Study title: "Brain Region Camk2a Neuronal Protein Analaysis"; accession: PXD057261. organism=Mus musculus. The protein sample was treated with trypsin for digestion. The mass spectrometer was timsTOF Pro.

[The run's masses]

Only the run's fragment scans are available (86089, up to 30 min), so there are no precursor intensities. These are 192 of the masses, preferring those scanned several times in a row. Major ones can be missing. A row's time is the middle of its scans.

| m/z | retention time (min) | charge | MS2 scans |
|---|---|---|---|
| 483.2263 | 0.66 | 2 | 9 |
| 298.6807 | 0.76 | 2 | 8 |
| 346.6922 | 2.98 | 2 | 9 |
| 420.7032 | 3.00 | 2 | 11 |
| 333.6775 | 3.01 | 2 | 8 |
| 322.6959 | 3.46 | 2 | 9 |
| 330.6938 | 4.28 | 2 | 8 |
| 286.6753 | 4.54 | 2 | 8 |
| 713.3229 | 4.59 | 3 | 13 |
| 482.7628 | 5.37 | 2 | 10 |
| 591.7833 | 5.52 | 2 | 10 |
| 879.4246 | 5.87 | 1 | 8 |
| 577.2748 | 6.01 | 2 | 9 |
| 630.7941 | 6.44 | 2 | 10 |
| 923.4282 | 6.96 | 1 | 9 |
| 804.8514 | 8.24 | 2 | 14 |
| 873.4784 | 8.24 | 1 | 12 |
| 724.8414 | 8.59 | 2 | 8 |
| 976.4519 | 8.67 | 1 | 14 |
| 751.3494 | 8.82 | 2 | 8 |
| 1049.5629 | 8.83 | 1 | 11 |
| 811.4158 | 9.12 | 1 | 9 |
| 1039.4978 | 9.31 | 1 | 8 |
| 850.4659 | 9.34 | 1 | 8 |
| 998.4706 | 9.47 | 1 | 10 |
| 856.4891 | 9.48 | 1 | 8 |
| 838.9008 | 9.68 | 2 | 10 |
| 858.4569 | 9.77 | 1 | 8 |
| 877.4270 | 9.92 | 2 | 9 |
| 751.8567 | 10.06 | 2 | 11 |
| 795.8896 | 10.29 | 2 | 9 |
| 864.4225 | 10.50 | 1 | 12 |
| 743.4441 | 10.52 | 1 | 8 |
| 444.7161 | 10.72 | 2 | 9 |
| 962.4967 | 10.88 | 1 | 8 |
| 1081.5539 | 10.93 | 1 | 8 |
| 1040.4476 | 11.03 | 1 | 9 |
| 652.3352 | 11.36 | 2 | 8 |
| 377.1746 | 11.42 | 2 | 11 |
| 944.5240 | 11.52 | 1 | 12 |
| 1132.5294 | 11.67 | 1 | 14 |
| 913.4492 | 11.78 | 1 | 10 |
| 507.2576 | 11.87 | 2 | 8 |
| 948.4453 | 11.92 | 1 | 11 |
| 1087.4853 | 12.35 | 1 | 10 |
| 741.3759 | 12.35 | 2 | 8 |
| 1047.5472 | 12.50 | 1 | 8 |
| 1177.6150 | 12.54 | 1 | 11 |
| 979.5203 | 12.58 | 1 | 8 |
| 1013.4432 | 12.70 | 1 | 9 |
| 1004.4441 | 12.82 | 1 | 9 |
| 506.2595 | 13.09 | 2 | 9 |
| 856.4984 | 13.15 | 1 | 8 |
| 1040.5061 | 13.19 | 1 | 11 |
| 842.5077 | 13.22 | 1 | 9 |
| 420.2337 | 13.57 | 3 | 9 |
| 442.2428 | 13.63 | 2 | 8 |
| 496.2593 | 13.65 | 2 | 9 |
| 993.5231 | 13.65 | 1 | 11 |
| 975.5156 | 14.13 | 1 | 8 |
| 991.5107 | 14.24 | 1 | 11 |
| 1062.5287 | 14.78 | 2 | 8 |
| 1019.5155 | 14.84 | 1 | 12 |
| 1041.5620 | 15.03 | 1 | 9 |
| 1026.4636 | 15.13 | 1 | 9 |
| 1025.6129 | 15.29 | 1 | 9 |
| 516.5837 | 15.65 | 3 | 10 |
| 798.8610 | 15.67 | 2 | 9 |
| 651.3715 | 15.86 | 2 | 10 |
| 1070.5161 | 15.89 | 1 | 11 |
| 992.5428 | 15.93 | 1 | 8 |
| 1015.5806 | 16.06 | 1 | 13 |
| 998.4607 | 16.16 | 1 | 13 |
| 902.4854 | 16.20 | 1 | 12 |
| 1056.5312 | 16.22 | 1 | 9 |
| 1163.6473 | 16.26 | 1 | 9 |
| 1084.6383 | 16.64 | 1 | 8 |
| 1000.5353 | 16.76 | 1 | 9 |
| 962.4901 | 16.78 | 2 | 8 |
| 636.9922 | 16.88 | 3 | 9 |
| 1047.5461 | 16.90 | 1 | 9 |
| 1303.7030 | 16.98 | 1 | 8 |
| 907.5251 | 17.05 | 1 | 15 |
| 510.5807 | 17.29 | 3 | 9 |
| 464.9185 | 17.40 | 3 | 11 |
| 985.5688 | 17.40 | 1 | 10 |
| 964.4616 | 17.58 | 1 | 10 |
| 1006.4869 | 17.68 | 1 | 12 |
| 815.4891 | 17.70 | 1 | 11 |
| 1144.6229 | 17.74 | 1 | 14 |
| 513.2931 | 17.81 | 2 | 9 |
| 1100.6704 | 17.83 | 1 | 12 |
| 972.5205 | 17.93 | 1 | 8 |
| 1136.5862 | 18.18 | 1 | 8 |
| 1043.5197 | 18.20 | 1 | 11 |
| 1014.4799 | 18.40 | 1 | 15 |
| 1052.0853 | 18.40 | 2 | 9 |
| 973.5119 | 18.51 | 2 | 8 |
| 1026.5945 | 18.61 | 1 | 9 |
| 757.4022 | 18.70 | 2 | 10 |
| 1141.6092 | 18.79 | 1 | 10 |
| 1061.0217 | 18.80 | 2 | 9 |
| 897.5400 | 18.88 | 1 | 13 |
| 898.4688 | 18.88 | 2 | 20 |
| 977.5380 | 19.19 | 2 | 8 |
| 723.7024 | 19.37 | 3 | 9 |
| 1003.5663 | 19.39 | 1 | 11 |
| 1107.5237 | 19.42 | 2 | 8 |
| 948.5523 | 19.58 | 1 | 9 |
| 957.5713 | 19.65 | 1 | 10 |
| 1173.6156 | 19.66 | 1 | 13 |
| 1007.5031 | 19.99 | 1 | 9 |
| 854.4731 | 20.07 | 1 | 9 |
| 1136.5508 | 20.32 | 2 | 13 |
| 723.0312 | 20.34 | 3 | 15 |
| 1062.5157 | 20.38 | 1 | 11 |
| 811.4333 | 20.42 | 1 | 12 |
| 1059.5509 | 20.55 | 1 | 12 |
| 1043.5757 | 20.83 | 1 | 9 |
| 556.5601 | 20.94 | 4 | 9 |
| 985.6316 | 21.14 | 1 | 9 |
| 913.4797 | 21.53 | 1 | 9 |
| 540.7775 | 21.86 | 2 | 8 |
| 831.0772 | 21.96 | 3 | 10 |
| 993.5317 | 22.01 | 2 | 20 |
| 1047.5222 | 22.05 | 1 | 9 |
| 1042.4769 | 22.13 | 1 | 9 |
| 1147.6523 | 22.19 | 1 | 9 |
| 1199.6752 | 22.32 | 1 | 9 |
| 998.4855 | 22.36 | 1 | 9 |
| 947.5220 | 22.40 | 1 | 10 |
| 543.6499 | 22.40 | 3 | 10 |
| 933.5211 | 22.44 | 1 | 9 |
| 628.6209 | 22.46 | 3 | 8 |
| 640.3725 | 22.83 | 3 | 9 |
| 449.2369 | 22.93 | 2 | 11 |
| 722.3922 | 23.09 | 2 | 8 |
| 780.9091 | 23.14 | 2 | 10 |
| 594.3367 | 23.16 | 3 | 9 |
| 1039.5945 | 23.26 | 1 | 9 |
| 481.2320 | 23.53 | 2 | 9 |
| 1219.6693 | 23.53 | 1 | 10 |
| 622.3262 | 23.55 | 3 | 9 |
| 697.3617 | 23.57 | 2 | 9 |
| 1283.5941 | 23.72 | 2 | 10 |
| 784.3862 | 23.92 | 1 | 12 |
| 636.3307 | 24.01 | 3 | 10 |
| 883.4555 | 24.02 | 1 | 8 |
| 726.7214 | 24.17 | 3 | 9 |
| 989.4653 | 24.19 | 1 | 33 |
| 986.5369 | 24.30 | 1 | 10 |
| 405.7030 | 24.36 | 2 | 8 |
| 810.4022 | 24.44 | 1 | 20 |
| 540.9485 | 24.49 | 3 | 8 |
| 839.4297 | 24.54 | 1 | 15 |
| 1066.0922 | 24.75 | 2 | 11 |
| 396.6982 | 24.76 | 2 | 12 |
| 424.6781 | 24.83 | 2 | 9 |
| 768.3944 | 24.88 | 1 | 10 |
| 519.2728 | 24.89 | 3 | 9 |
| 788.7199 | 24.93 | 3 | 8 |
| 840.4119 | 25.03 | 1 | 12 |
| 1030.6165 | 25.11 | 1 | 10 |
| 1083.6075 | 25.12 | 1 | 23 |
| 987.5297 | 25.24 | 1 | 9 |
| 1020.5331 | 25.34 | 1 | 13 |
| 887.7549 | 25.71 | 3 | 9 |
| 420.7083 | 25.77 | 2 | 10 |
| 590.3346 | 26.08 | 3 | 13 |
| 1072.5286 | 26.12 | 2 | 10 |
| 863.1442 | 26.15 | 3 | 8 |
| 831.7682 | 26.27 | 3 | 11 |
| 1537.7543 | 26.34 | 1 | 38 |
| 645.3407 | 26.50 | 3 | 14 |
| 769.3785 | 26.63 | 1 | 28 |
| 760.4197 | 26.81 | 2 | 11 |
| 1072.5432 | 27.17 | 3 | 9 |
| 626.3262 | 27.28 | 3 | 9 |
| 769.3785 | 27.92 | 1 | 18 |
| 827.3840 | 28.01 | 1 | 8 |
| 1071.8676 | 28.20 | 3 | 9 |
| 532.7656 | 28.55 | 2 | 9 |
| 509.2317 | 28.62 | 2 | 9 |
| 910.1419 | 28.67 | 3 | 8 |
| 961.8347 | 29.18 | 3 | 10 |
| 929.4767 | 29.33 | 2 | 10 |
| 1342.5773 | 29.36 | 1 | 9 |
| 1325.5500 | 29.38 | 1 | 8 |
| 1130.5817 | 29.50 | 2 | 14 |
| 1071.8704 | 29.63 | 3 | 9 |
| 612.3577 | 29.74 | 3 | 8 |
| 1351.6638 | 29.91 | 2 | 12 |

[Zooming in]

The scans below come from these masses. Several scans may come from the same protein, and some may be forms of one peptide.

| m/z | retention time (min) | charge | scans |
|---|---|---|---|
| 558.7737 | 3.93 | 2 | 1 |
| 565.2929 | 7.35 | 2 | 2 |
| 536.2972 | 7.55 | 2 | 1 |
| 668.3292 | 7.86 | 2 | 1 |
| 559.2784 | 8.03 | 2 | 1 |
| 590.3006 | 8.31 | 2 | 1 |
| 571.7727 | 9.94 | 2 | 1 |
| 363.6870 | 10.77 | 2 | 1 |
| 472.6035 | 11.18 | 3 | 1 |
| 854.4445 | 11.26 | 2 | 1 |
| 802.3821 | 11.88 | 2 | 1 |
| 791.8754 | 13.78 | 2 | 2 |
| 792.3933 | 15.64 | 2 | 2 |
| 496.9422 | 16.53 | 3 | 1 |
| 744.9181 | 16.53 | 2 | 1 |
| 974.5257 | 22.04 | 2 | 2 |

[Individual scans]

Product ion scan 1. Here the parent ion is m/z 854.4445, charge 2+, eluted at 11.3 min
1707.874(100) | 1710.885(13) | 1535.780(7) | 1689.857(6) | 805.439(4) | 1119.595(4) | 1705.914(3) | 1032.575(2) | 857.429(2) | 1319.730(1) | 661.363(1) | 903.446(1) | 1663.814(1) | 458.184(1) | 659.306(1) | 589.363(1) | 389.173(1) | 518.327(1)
Candidates:
  TASESISNLSEAGSVKK (90%)
Ions assigned:
| m/z | ion |
|---|---|
| 1707.87 | precursor |
| 1535.78 | y15 |
| 805.44 | y8 |
| 1119.60 | y11 |
| 1032.58 | y10 |
| 1319.73 | y13 |
| 903.45 | b9 |
| 458.18 | b5-H2O |
| 589.36 | y6 |
| 389.17 | b4 |
| 518.33 | y5 |

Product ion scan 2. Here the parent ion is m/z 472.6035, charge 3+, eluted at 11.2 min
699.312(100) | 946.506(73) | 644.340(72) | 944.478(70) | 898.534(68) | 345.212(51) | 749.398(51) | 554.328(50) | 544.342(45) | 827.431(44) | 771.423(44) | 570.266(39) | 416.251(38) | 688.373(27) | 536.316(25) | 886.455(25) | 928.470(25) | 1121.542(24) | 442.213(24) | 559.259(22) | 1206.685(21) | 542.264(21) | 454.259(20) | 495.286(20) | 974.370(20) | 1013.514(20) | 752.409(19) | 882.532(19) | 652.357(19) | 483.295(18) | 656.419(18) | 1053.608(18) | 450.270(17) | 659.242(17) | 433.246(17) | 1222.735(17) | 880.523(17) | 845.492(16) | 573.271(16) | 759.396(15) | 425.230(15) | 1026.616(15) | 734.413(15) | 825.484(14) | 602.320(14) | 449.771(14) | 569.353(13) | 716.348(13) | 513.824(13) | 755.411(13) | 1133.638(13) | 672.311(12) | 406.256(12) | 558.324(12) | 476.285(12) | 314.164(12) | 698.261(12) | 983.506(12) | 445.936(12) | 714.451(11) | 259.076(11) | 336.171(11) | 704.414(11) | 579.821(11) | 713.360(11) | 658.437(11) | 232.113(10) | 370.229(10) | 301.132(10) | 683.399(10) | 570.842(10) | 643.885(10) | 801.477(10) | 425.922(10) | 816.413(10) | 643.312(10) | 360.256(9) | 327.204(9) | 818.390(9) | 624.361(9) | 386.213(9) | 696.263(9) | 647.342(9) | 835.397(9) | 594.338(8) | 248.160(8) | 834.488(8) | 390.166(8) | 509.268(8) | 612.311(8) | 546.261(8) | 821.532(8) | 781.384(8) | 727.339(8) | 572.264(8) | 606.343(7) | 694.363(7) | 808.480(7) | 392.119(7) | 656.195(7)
Candidates:
  [Acetyl]-SM[Oxidation]LKPSGLKAPTK (99%)
Ions assigned:
| m/z | ion |
|---|---|
| 898.53 | y9 |
| 345.21 | y3 |
| 544.34 | y5 |
| 416.25 | y4 |
| 880.52 | y9-H2O |
| 1026.62 | y10 |
| 449.77 | y9++ |
| 513.82 | y10++ |
| 983.51 | b9-NH3 |
| 714.45 | y7 |
| 259.08 | b2-H2O |
| 643.89 | y12++ |
| 801.48 | y8 |
| 327.20 | y3-H2O |
| 248.16 | y2 |
| 390.17 | b3 |

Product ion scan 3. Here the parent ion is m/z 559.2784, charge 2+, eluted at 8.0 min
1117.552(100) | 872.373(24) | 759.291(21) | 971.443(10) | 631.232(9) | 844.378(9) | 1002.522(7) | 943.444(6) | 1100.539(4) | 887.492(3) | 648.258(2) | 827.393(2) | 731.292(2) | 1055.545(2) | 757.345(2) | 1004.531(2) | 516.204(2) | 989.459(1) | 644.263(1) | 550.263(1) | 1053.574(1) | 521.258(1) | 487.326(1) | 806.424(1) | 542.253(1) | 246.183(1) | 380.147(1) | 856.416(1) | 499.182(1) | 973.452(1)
Candidates:
  DDREDQLVK (99%)
Ions assigned:
| m/z | ion |
|---|---|
| 1117.55 | precursor |
| 872.37 | b7 |
| 759.29 | b6 |
| 971.44 | b8 |
| 631.23 | b5 |
| 844.38 | a7 |
| 1002.52 | y8 |
| 943.44 | a8 |
| 887.49 | y7 |
| 731.29 | a6 |
| 516.20 | b4 |
| 487.33 | y4 |
| 246.18 | y2 |
| 380.15 | b6++ |
| 499.18 | b4-NH3 |

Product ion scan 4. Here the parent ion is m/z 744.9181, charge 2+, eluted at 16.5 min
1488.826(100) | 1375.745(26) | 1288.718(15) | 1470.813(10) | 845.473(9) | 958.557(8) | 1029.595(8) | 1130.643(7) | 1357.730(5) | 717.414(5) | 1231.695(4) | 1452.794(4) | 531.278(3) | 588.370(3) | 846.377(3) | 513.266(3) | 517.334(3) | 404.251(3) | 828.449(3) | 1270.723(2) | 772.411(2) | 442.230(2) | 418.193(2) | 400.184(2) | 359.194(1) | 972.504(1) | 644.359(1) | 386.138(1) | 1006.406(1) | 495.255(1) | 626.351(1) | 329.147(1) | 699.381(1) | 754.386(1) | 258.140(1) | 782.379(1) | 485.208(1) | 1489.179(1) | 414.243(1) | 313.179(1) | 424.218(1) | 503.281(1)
Candidates:
  ISGTTALQEALKEK (99%)
Ions assigned:
| m/z | ion |
|---|---|
| 1488.83 | precursor |
| 1375.75 | y13 |
| 1288.72 | y12 |
| 845.47 | y7 |
| 958.56 | y8 |
| 1029.60 | y9 |
| 1130.64 | y10 |
| 1357.73 | y13-H2O |
| 717.41 | y6 |
| 1231.70 | y11 |
| 531.28 | b6 |
| 588.37 | y5 |
| 513.27 | b6-H2O |
| 517.33 | y4 |
| 404.25 | y3 |
| 828.45 | y7-NH3 |
| 772.41 | b8 |
| 442.23 | b5-H2O |
| 359.19 | b4 |
| 972.50 | b10 |
| 644.36 | b7 |
| 626.35 | b7-H2O |
| 329.15 | int. QEA |
| 503.28 | a6 |

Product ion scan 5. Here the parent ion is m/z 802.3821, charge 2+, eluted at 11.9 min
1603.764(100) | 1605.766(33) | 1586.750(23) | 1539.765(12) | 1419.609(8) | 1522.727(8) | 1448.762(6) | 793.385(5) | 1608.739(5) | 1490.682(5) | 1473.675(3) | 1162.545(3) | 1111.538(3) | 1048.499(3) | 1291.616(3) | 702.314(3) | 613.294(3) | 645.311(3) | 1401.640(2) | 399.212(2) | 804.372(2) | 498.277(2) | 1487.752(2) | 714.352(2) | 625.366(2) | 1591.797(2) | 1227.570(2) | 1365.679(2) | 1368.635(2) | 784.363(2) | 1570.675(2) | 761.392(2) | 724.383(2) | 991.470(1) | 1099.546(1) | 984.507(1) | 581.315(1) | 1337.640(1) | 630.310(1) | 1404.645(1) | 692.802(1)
Candidates:
  LAQENGW[Trp->Kynurenin]GVM[Oxidation]VSHR (40%)
Ions assigned:
| m/z | ion |
|---|---|
| 1603.76 | precursor |
| 793.39 | precursor-H2O++ |
| 1490.68 | y13 |
| 1473.68 | y13-NH3 |
| 1162.55 | y10 |
| 1048.50 | y9 |
| 613.29 | b6 |
| 645.31 | y5 |
| 1401.64 | y12-H2O |
| 399.21 | y3 |
| 498.28 | y4 |
| 991.47 | y8 |
| 984.51 | y9-CH4SO |
| 581.32 | y5-CH4SO |

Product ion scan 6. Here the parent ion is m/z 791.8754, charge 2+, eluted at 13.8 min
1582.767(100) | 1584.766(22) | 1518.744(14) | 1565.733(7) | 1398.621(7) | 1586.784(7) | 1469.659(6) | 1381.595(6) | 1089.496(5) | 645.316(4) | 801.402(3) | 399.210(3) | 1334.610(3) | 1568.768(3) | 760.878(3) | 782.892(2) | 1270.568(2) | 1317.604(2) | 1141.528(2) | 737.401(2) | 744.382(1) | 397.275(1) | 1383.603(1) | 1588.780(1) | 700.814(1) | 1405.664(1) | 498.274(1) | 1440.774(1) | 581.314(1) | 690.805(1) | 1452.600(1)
Candidates:
  LAQEN[Ammonia-loss]GWGVM[Oxidation]VSHR (65%)
  LAQ[Ammonia-loss]ENGWGVM[Oxidation]VSHR (5%)
Ions assigned (top candidate):
| m/z | ion |
|---|---|
| 1398.62 | y12 |
| 1469.66 | y13 |
| 1381.60 | y12-NH3 |
| 645.32 | y5 |
| 801.40 | y7 |
| 399.21 | y3 |
| 1270.57 | y11 |
| 1141.53 | y10 |
| 737.40 | y7-CH4SO |
| 744.38 | y6 |
| 1405.66 | y13-CH4SO |
| 498.27 | y4 |
| 581.31 | y5-CH4SO |
| 690.81 | y12-H2O++ |

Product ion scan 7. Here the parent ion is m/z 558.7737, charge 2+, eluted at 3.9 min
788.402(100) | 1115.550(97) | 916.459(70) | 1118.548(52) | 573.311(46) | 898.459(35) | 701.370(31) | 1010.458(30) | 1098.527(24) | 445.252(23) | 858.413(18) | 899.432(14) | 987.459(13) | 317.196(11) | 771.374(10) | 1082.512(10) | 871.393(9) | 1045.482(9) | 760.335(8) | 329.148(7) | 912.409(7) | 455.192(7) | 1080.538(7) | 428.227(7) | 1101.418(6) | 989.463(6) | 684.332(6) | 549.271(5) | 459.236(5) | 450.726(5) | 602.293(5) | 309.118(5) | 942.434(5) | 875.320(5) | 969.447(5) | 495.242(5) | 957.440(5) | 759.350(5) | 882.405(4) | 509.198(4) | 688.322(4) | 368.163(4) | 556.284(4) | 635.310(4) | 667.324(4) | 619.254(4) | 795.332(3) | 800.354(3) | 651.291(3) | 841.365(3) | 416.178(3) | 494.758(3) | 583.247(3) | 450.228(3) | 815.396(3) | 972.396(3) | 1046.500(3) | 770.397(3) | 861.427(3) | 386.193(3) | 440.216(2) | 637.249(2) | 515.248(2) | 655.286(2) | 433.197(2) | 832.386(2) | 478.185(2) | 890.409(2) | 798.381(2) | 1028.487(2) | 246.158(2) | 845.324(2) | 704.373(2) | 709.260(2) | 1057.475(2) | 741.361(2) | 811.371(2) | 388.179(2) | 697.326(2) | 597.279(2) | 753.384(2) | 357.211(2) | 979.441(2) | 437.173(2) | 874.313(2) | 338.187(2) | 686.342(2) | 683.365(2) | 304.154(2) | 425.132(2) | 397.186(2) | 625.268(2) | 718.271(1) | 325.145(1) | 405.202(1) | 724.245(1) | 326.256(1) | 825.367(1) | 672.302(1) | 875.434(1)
Candidates:
  AEQSQQQAAR (99%)
Ions assigned:
| m/z | ion |
|---|---|
| 788.40 | y7 |
| 916.46 | y8 |
| 573.31 | y5 |
| 898.46 | y8-H2O |
| 701.37 | y6 |
| 445.25 | y4 |
| 899.43 | y8-NH3 |
| 317.20 | y3 |
| 771.37 | y7-NH3 |
| 871.39 | b8 |
| 329.15 | b3 |
| 428.23 | y4-NH3 |
| 942.43 | b9 |
| 556.28 | y5-NH3 |
| 800.35 | b7 |
| 416.18 | b4 |
| 770.40 | y7-H2O |
| 386.19 | y7-NH3++ |
| 1028.49 | y9-NH3 |
| 246.16 | y2 |
| 672.30 | b6 |

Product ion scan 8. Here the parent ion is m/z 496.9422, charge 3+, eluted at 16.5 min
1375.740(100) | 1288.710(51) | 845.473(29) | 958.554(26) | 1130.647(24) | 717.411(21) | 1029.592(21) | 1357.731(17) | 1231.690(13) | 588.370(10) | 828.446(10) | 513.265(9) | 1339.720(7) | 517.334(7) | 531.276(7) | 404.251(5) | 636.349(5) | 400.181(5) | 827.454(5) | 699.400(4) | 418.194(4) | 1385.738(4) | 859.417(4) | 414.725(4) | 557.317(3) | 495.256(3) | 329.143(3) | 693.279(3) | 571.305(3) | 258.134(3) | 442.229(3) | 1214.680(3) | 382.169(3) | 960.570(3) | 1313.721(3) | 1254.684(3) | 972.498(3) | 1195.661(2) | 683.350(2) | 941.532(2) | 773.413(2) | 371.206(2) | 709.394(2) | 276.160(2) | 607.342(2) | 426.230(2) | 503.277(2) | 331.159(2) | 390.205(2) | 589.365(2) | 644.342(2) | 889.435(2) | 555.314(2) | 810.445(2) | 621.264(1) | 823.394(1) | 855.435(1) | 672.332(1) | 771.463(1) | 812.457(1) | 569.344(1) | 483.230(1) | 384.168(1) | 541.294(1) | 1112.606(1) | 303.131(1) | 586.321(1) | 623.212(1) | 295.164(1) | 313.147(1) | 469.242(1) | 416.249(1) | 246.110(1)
The same neutral mass as scan 4, in a different charge state and at about the same time. Recurring here: scan 4's y6, y7, y8, y9, y10, y11, y12 and y13.
Candidates:
  ISGTTALQEALKEK (90%)
Ions assigned:
| m/z | ion |
|---|---|
| 1375.74 | y13 |
| 1288.71 | y12 |
| 845.47 | y7 |
| 958.55 | y8 |
| 1130.65 | y10 |
| 717.41 | y6 |
| 1029.59 | y9 |
| 1357.73 | y13-H2O |
| 1231.69 | y11 |
| 588.37 | y5 |
| 828.45 | y7-NH3 |
| 513.27 | b6-H2O |
| 517.33 | y4 |
| 531.28 | b6 |
| 404.25 | y3 |
| 636.35 | y12-NH3++ |
| 827.45 | y7-H2O |
| 699.40 | y6-H2O |
| 414.73 | y7-NH3++ |
| 329.14 | int. QEA |
| 442.23 | b5-H2O |
| 972.50 | b10 |
| 1195.66 | b12-H2O |
| 941.53 | y8-NH3 |
| 607.34 | b12++ |
| 331.16 | int. GTTA |
| 246.11 | int. SGT |

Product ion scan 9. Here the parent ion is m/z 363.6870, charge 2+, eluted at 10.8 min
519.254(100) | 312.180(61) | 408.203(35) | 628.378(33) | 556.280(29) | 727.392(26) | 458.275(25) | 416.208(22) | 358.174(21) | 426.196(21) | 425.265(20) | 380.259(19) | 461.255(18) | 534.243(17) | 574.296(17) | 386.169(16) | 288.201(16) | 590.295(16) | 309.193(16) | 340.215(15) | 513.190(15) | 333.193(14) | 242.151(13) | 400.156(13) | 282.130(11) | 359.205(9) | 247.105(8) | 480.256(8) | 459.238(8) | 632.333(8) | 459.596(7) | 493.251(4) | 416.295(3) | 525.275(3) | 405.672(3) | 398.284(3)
Candidates: not identified

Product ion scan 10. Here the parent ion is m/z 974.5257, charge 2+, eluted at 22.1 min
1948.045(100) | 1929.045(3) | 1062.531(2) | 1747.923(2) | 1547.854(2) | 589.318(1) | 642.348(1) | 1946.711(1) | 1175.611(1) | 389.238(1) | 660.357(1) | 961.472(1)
Candidates:
  SISLTSALLTEKDAELEK (90%)
Ions assigned:
| m/z | ion |
|---|---|
| 1948.05 | precursor |
| 1062.53 | y9 |
| 1747.92 | y16 |
| 589.32 | b6 |
| 642.35 | b7-H2O |
| 1175.61 | y10 |
| 389.24 | y3 |
| 660.36 | b7 |
| 961.47 | y8 |

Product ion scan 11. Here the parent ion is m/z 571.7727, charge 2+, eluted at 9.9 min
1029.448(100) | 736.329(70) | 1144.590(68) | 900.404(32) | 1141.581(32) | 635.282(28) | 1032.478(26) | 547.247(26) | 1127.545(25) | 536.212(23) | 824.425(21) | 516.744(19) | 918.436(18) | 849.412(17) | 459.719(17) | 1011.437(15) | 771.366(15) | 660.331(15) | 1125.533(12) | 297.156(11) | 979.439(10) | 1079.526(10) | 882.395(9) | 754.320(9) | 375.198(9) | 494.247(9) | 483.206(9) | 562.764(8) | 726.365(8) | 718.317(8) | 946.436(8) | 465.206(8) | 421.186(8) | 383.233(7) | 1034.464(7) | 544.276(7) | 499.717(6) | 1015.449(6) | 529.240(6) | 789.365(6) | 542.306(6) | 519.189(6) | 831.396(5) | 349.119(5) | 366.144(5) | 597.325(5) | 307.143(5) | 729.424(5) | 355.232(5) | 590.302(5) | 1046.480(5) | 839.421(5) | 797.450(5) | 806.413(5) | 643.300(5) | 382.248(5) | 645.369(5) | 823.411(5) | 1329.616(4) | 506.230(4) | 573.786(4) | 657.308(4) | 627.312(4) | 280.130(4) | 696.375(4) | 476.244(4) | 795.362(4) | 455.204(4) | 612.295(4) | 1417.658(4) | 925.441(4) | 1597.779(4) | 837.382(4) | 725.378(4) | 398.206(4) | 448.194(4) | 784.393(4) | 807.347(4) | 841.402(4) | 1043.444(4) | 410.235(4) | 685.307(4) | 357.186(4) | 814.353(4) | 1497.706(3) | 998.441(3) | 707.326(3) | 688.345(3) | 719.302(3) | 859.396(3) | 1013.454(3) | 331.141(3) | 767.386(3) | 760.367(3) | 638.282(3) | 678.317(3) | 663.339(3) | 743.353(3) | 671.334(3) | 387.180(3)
Candidates: no reliable match

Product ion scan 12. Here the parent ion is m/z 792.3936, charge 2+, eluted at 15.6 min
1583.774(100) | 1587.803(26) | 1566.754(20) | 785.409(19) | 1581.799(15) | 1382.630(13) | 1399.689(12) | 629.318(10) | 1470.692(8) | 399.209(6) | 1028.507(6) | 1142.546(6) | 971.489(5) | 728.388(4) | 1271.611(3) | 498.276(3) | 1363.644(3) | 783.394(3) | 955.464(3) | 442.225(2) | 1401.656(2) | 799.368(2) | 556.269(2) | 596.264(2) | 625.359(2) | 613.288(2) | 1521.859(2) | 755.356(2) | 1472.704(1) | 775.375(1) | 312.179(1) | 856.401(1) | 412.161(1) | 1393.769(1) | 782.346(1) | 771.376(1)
Candidates:
  LAQENGWGVMVSHR (99%)
Ions assigned:
| m/z | ion |
|---|---|
| 1583.77 | precursor |
| 785.41 | y7 |
| 1382.63 | y12-NH3 |
| 629.32 | y5 |
| 1470.69 | y13 |
| 399.21 | y3 |
| 1028.51 | y9 |
| 1142.55 | y10 |
| 971.49 | y8 |
| 728.39 | y6 |
| 1271.61 | y11 |
| 498.28 | y4 |
| 783.39 | precursor-H2O++ |
| 955.46 | b9 |
| 442.23 | b4 |
| 799.37 | b7 |
| 556.27 | b5 |
| 596.26 | b6-NH3 |
| 613.29 | b6 |
| 312.18 | y2 |
| 856.40 | b8 |
| 782.35 | b7-NH3 |
| 771.38 | a7 |

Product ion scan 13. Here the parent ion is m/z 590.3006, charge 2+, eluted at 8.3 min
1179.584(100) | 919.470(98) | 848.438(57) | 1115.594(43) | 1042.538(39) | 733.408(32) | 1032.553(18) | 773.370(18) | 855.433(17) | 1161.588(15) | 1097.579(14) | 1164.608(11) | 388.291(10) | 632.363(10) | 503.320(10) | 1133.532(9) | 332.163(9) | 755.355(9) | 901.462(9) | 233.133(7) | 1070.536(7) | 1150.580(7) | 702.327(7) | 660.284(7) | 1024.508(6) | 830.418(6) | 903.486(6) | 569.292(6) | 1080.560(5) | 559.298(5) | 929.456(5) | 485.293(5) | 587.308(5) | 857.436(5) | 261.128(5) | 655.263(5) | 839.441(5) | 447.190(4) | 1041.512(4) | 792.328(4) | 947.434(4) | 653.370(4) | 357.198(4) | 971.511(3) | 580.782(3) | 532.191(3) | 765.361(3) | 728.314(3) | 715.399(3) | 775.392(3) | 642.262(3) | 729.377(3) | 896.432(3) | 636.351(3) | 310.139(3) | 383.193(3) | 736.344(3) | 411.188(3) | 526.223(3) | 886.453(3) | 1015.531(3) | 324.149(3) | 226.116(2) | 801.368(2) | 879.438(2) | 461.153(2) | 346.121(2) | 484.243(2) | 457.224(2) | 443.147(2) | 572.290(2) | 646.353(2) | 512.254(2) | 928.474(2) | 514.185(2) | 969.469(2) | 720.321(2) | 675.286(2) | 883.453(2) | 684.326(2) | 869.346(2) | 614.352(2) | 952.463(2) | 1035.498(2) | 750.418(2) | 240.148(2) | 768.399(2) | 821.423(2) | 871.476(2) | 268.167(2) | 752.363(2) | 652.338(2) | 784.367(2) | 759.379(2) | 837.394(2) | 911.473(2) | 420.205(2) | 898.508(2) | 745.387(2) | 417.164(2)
Candidates:
  M[Oxidation]LADTEDKLK (99%)
Ions assigned:
| m/z | ion |
|---|---|
| 1179.58 | precursor |
| 919.47 | y8 |
| 848.44 | y7 |
| 733.41 | y6 |
| 1032.55 | y9 |
| 388.29 | y3 |
| 632.36 | y5 |
| 503.32 | y4 |
| 332.16 | b3 |
| 901.46 | y8-H2O |
| 233.13 | a2 |
| 830.42 | y7-H2O |
| 261.13 | b2 |
| 447.19 | b4 |
| 715.40 | y6-H2O |
| 383.19 | b4-CH4SO |
| 1015.53 | y9-NH3 |
| 461.15 | int. DTED |
| 346.12 | int. DTE |
| 484.24 | b5-CH4SO |
| 614.35 | y5-H2O |
| 268.17 | b3-CH4SO |
| 417.16 | int. ADTE |

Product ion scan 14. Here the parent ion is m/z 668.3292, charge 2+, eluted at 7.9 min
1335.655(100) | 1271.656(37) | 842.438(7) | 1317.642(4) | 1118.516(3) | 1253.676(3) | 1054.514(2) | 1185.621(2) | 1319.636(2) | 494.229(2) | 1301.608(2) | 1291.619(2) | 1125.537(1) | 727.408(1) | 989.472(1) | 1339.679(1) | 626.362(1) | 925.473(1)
Candidates:
  LRENLTDM[Oxidation]EAK (90%)
Ions assigned:
| m/z | ion |
|---|---|
| 1335.66 | precursor |
| 842.44 | b7 |
| 1118.52 | b9 |
| 1054.51 | b9-CH4SO |
| 494.23 | y4 |
| 727.41 | b6 |
| 989.47 | b8 |
| 626.36 | b5 |
| 925.47 | b8-CH4SO |

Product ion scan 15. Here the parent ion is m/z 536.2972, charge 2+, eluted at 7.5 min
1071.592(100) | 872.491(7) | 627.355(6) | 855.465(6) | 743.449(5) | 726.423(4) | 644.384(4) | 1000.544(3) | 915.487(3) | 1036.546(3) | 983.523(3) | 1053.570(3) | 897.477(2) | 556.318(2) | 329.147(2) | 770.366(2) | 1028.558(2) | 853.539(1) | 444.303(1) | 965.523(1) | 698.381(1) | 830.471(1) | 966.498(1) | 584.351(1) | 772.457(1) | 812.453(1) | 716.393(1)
Candidates:
  AQEVAELRR (99%)
Ions assigned:
| m/z | ion |
|---|---|
| 1071.59 | precursor |
| 872.49 | y7 |
| 627.36 | y5-NH3 |
| 855.47 | y7-NH3 |
| 743.45 | y6 |
| 726.42 | y6-NH3 |
| 644.38 | y5 |
| 1000.54 | y8 |
| 983.52 | y8-NH3 |
| 897.48 | b8 |
| 556.32 | y4-NH3 |
| 329.15 | b3 |
| 444.30 | y3 |

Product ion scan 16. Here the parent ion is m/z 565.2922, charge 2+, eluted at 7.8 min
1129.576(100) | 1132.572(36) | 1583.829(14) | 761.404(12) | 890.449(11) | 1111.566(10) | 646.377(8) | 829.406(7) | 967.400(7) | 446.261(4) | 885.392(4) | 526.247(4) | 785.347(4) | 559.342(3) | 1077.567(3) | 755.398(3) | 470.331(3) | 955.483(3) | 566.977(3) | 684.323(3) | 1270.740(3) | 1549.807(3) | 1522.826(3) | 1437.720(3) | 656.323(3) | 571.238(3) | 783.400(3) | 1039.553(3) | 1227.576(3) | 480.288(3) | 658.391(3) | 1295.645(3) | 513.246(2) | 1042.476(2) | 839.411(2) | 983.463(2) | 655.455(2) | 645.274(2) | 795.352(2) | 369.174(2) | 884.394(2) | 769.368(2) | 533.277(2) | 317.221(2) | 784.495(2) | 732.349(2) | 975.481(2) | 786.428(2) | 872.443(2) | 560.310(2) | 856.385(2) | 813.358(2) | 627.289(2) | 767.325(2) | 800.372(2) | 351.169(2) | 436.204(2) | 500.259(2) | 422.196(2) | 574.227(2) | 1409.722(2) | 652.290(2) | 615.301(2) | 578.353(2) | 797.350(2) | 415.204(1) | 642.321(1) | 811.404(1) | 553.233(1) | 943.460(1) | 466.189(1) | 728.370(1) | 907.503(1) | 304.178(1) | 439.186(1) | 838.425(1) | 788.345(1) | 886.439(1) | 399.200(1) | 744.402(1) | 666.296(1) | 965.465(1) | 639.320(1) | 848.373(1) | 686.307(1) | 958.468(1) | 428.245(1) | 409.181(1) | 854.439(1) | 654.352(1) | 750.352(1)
Candidates:
  [Glu->pyro-Glu]-EKEDSLEAVK (50%)
Ions assigned:
| m/z | ion |
|---|---|
| 1129.58 | precursor |
| 761.40 | y7 |
| 890.45 | y8 |
| 646.38 | y6 |
| 446.26 | y4 |
| 559.34 | y5 |
| 684.32 | b6 |
| 656.32 | a6 |
| 571.24 | b5 |
| 983.46 | b9 |
| 795.35 | b7-H2O |
| 369.17 | b3 |
| 884.39 | b8 |
| 317.22 | y3 |
| 872.44 | y8-H2O |
| 813.36 | b7 |
| 351.17 | b3-H2O |
| 553.23 | b5-H2O |
| 466.19 | b4-H2O |
| 666.30 | b6-H2O |
| 965.47 | b9-H2O |
| 428.25 | y4-H2O |

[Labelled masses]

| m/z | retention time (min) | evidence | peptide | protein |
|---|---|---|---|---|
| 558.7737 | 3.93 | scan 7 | AEQSQQQAAR | Clip1 |
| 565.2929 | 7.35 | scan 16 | [Glu->pyro-Glu]-EKEDSLEAVK (only a guess) | Clip1, if the peptide is right |
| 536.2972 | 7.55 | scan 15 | AQEVAELRR | Clip1 |
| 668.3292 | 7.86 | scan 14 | LRENLTDM[Oxidation]EAK | Clip1 |
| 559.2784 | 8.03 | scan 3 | DDREDQLVK | Clip1 |
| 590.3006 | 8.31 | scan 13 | M[Oxidation]LADTEDKLK | Clip1 |
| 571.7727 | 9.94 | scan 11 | no label | - |
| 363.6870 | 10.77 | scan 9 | no label | - |
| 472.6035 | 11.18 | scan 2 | [Acetyl]-SM[Oxidation]LKPSGLKAPTK | Clip1 |
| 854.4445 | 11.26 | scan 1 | TASESISNLSEAGSVKK | Clip1 |
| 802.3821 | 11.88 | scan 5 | LAQENGW[Trp->Kynurenin]GVM[Oxidation]VSHR (only a guess) | Eno2, if the peptide is right |
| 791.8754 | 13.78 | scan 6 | LAQEN[Ammonia-loss]GWGVM[Oxidation]VSHR (uncertain) | Eno2, if the peptide is right |
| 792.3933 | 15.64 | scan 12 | LAQENGWGVMVSHR | Eno2 |
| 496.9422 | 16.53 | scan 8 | ISGTTALQEALKEK | Clip1 (or a close relative) |
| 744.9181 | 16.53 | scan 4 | ISGTTALQEALKEK | Clip1 (or a close relative) |
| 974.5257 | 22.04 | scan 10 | SISLTSALLTEKDAELEK | Clip1 |

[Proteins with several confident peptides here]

- Scans 1, 2, 3, 4, 7, 8, 10, 13, 14 and 15: 9 peptides of CAP-Gly domain-containing linker protein 1 (Clip1, Q922J3). These scans cover residues 2-14, 190-206, 346-359, 476-484, 851-861, 866-874, 939-948, 1003-1012 and 1187-1204 of its 1391 residues. 1 of the peptides could also come from a close relative. Scan 16 may belong here too.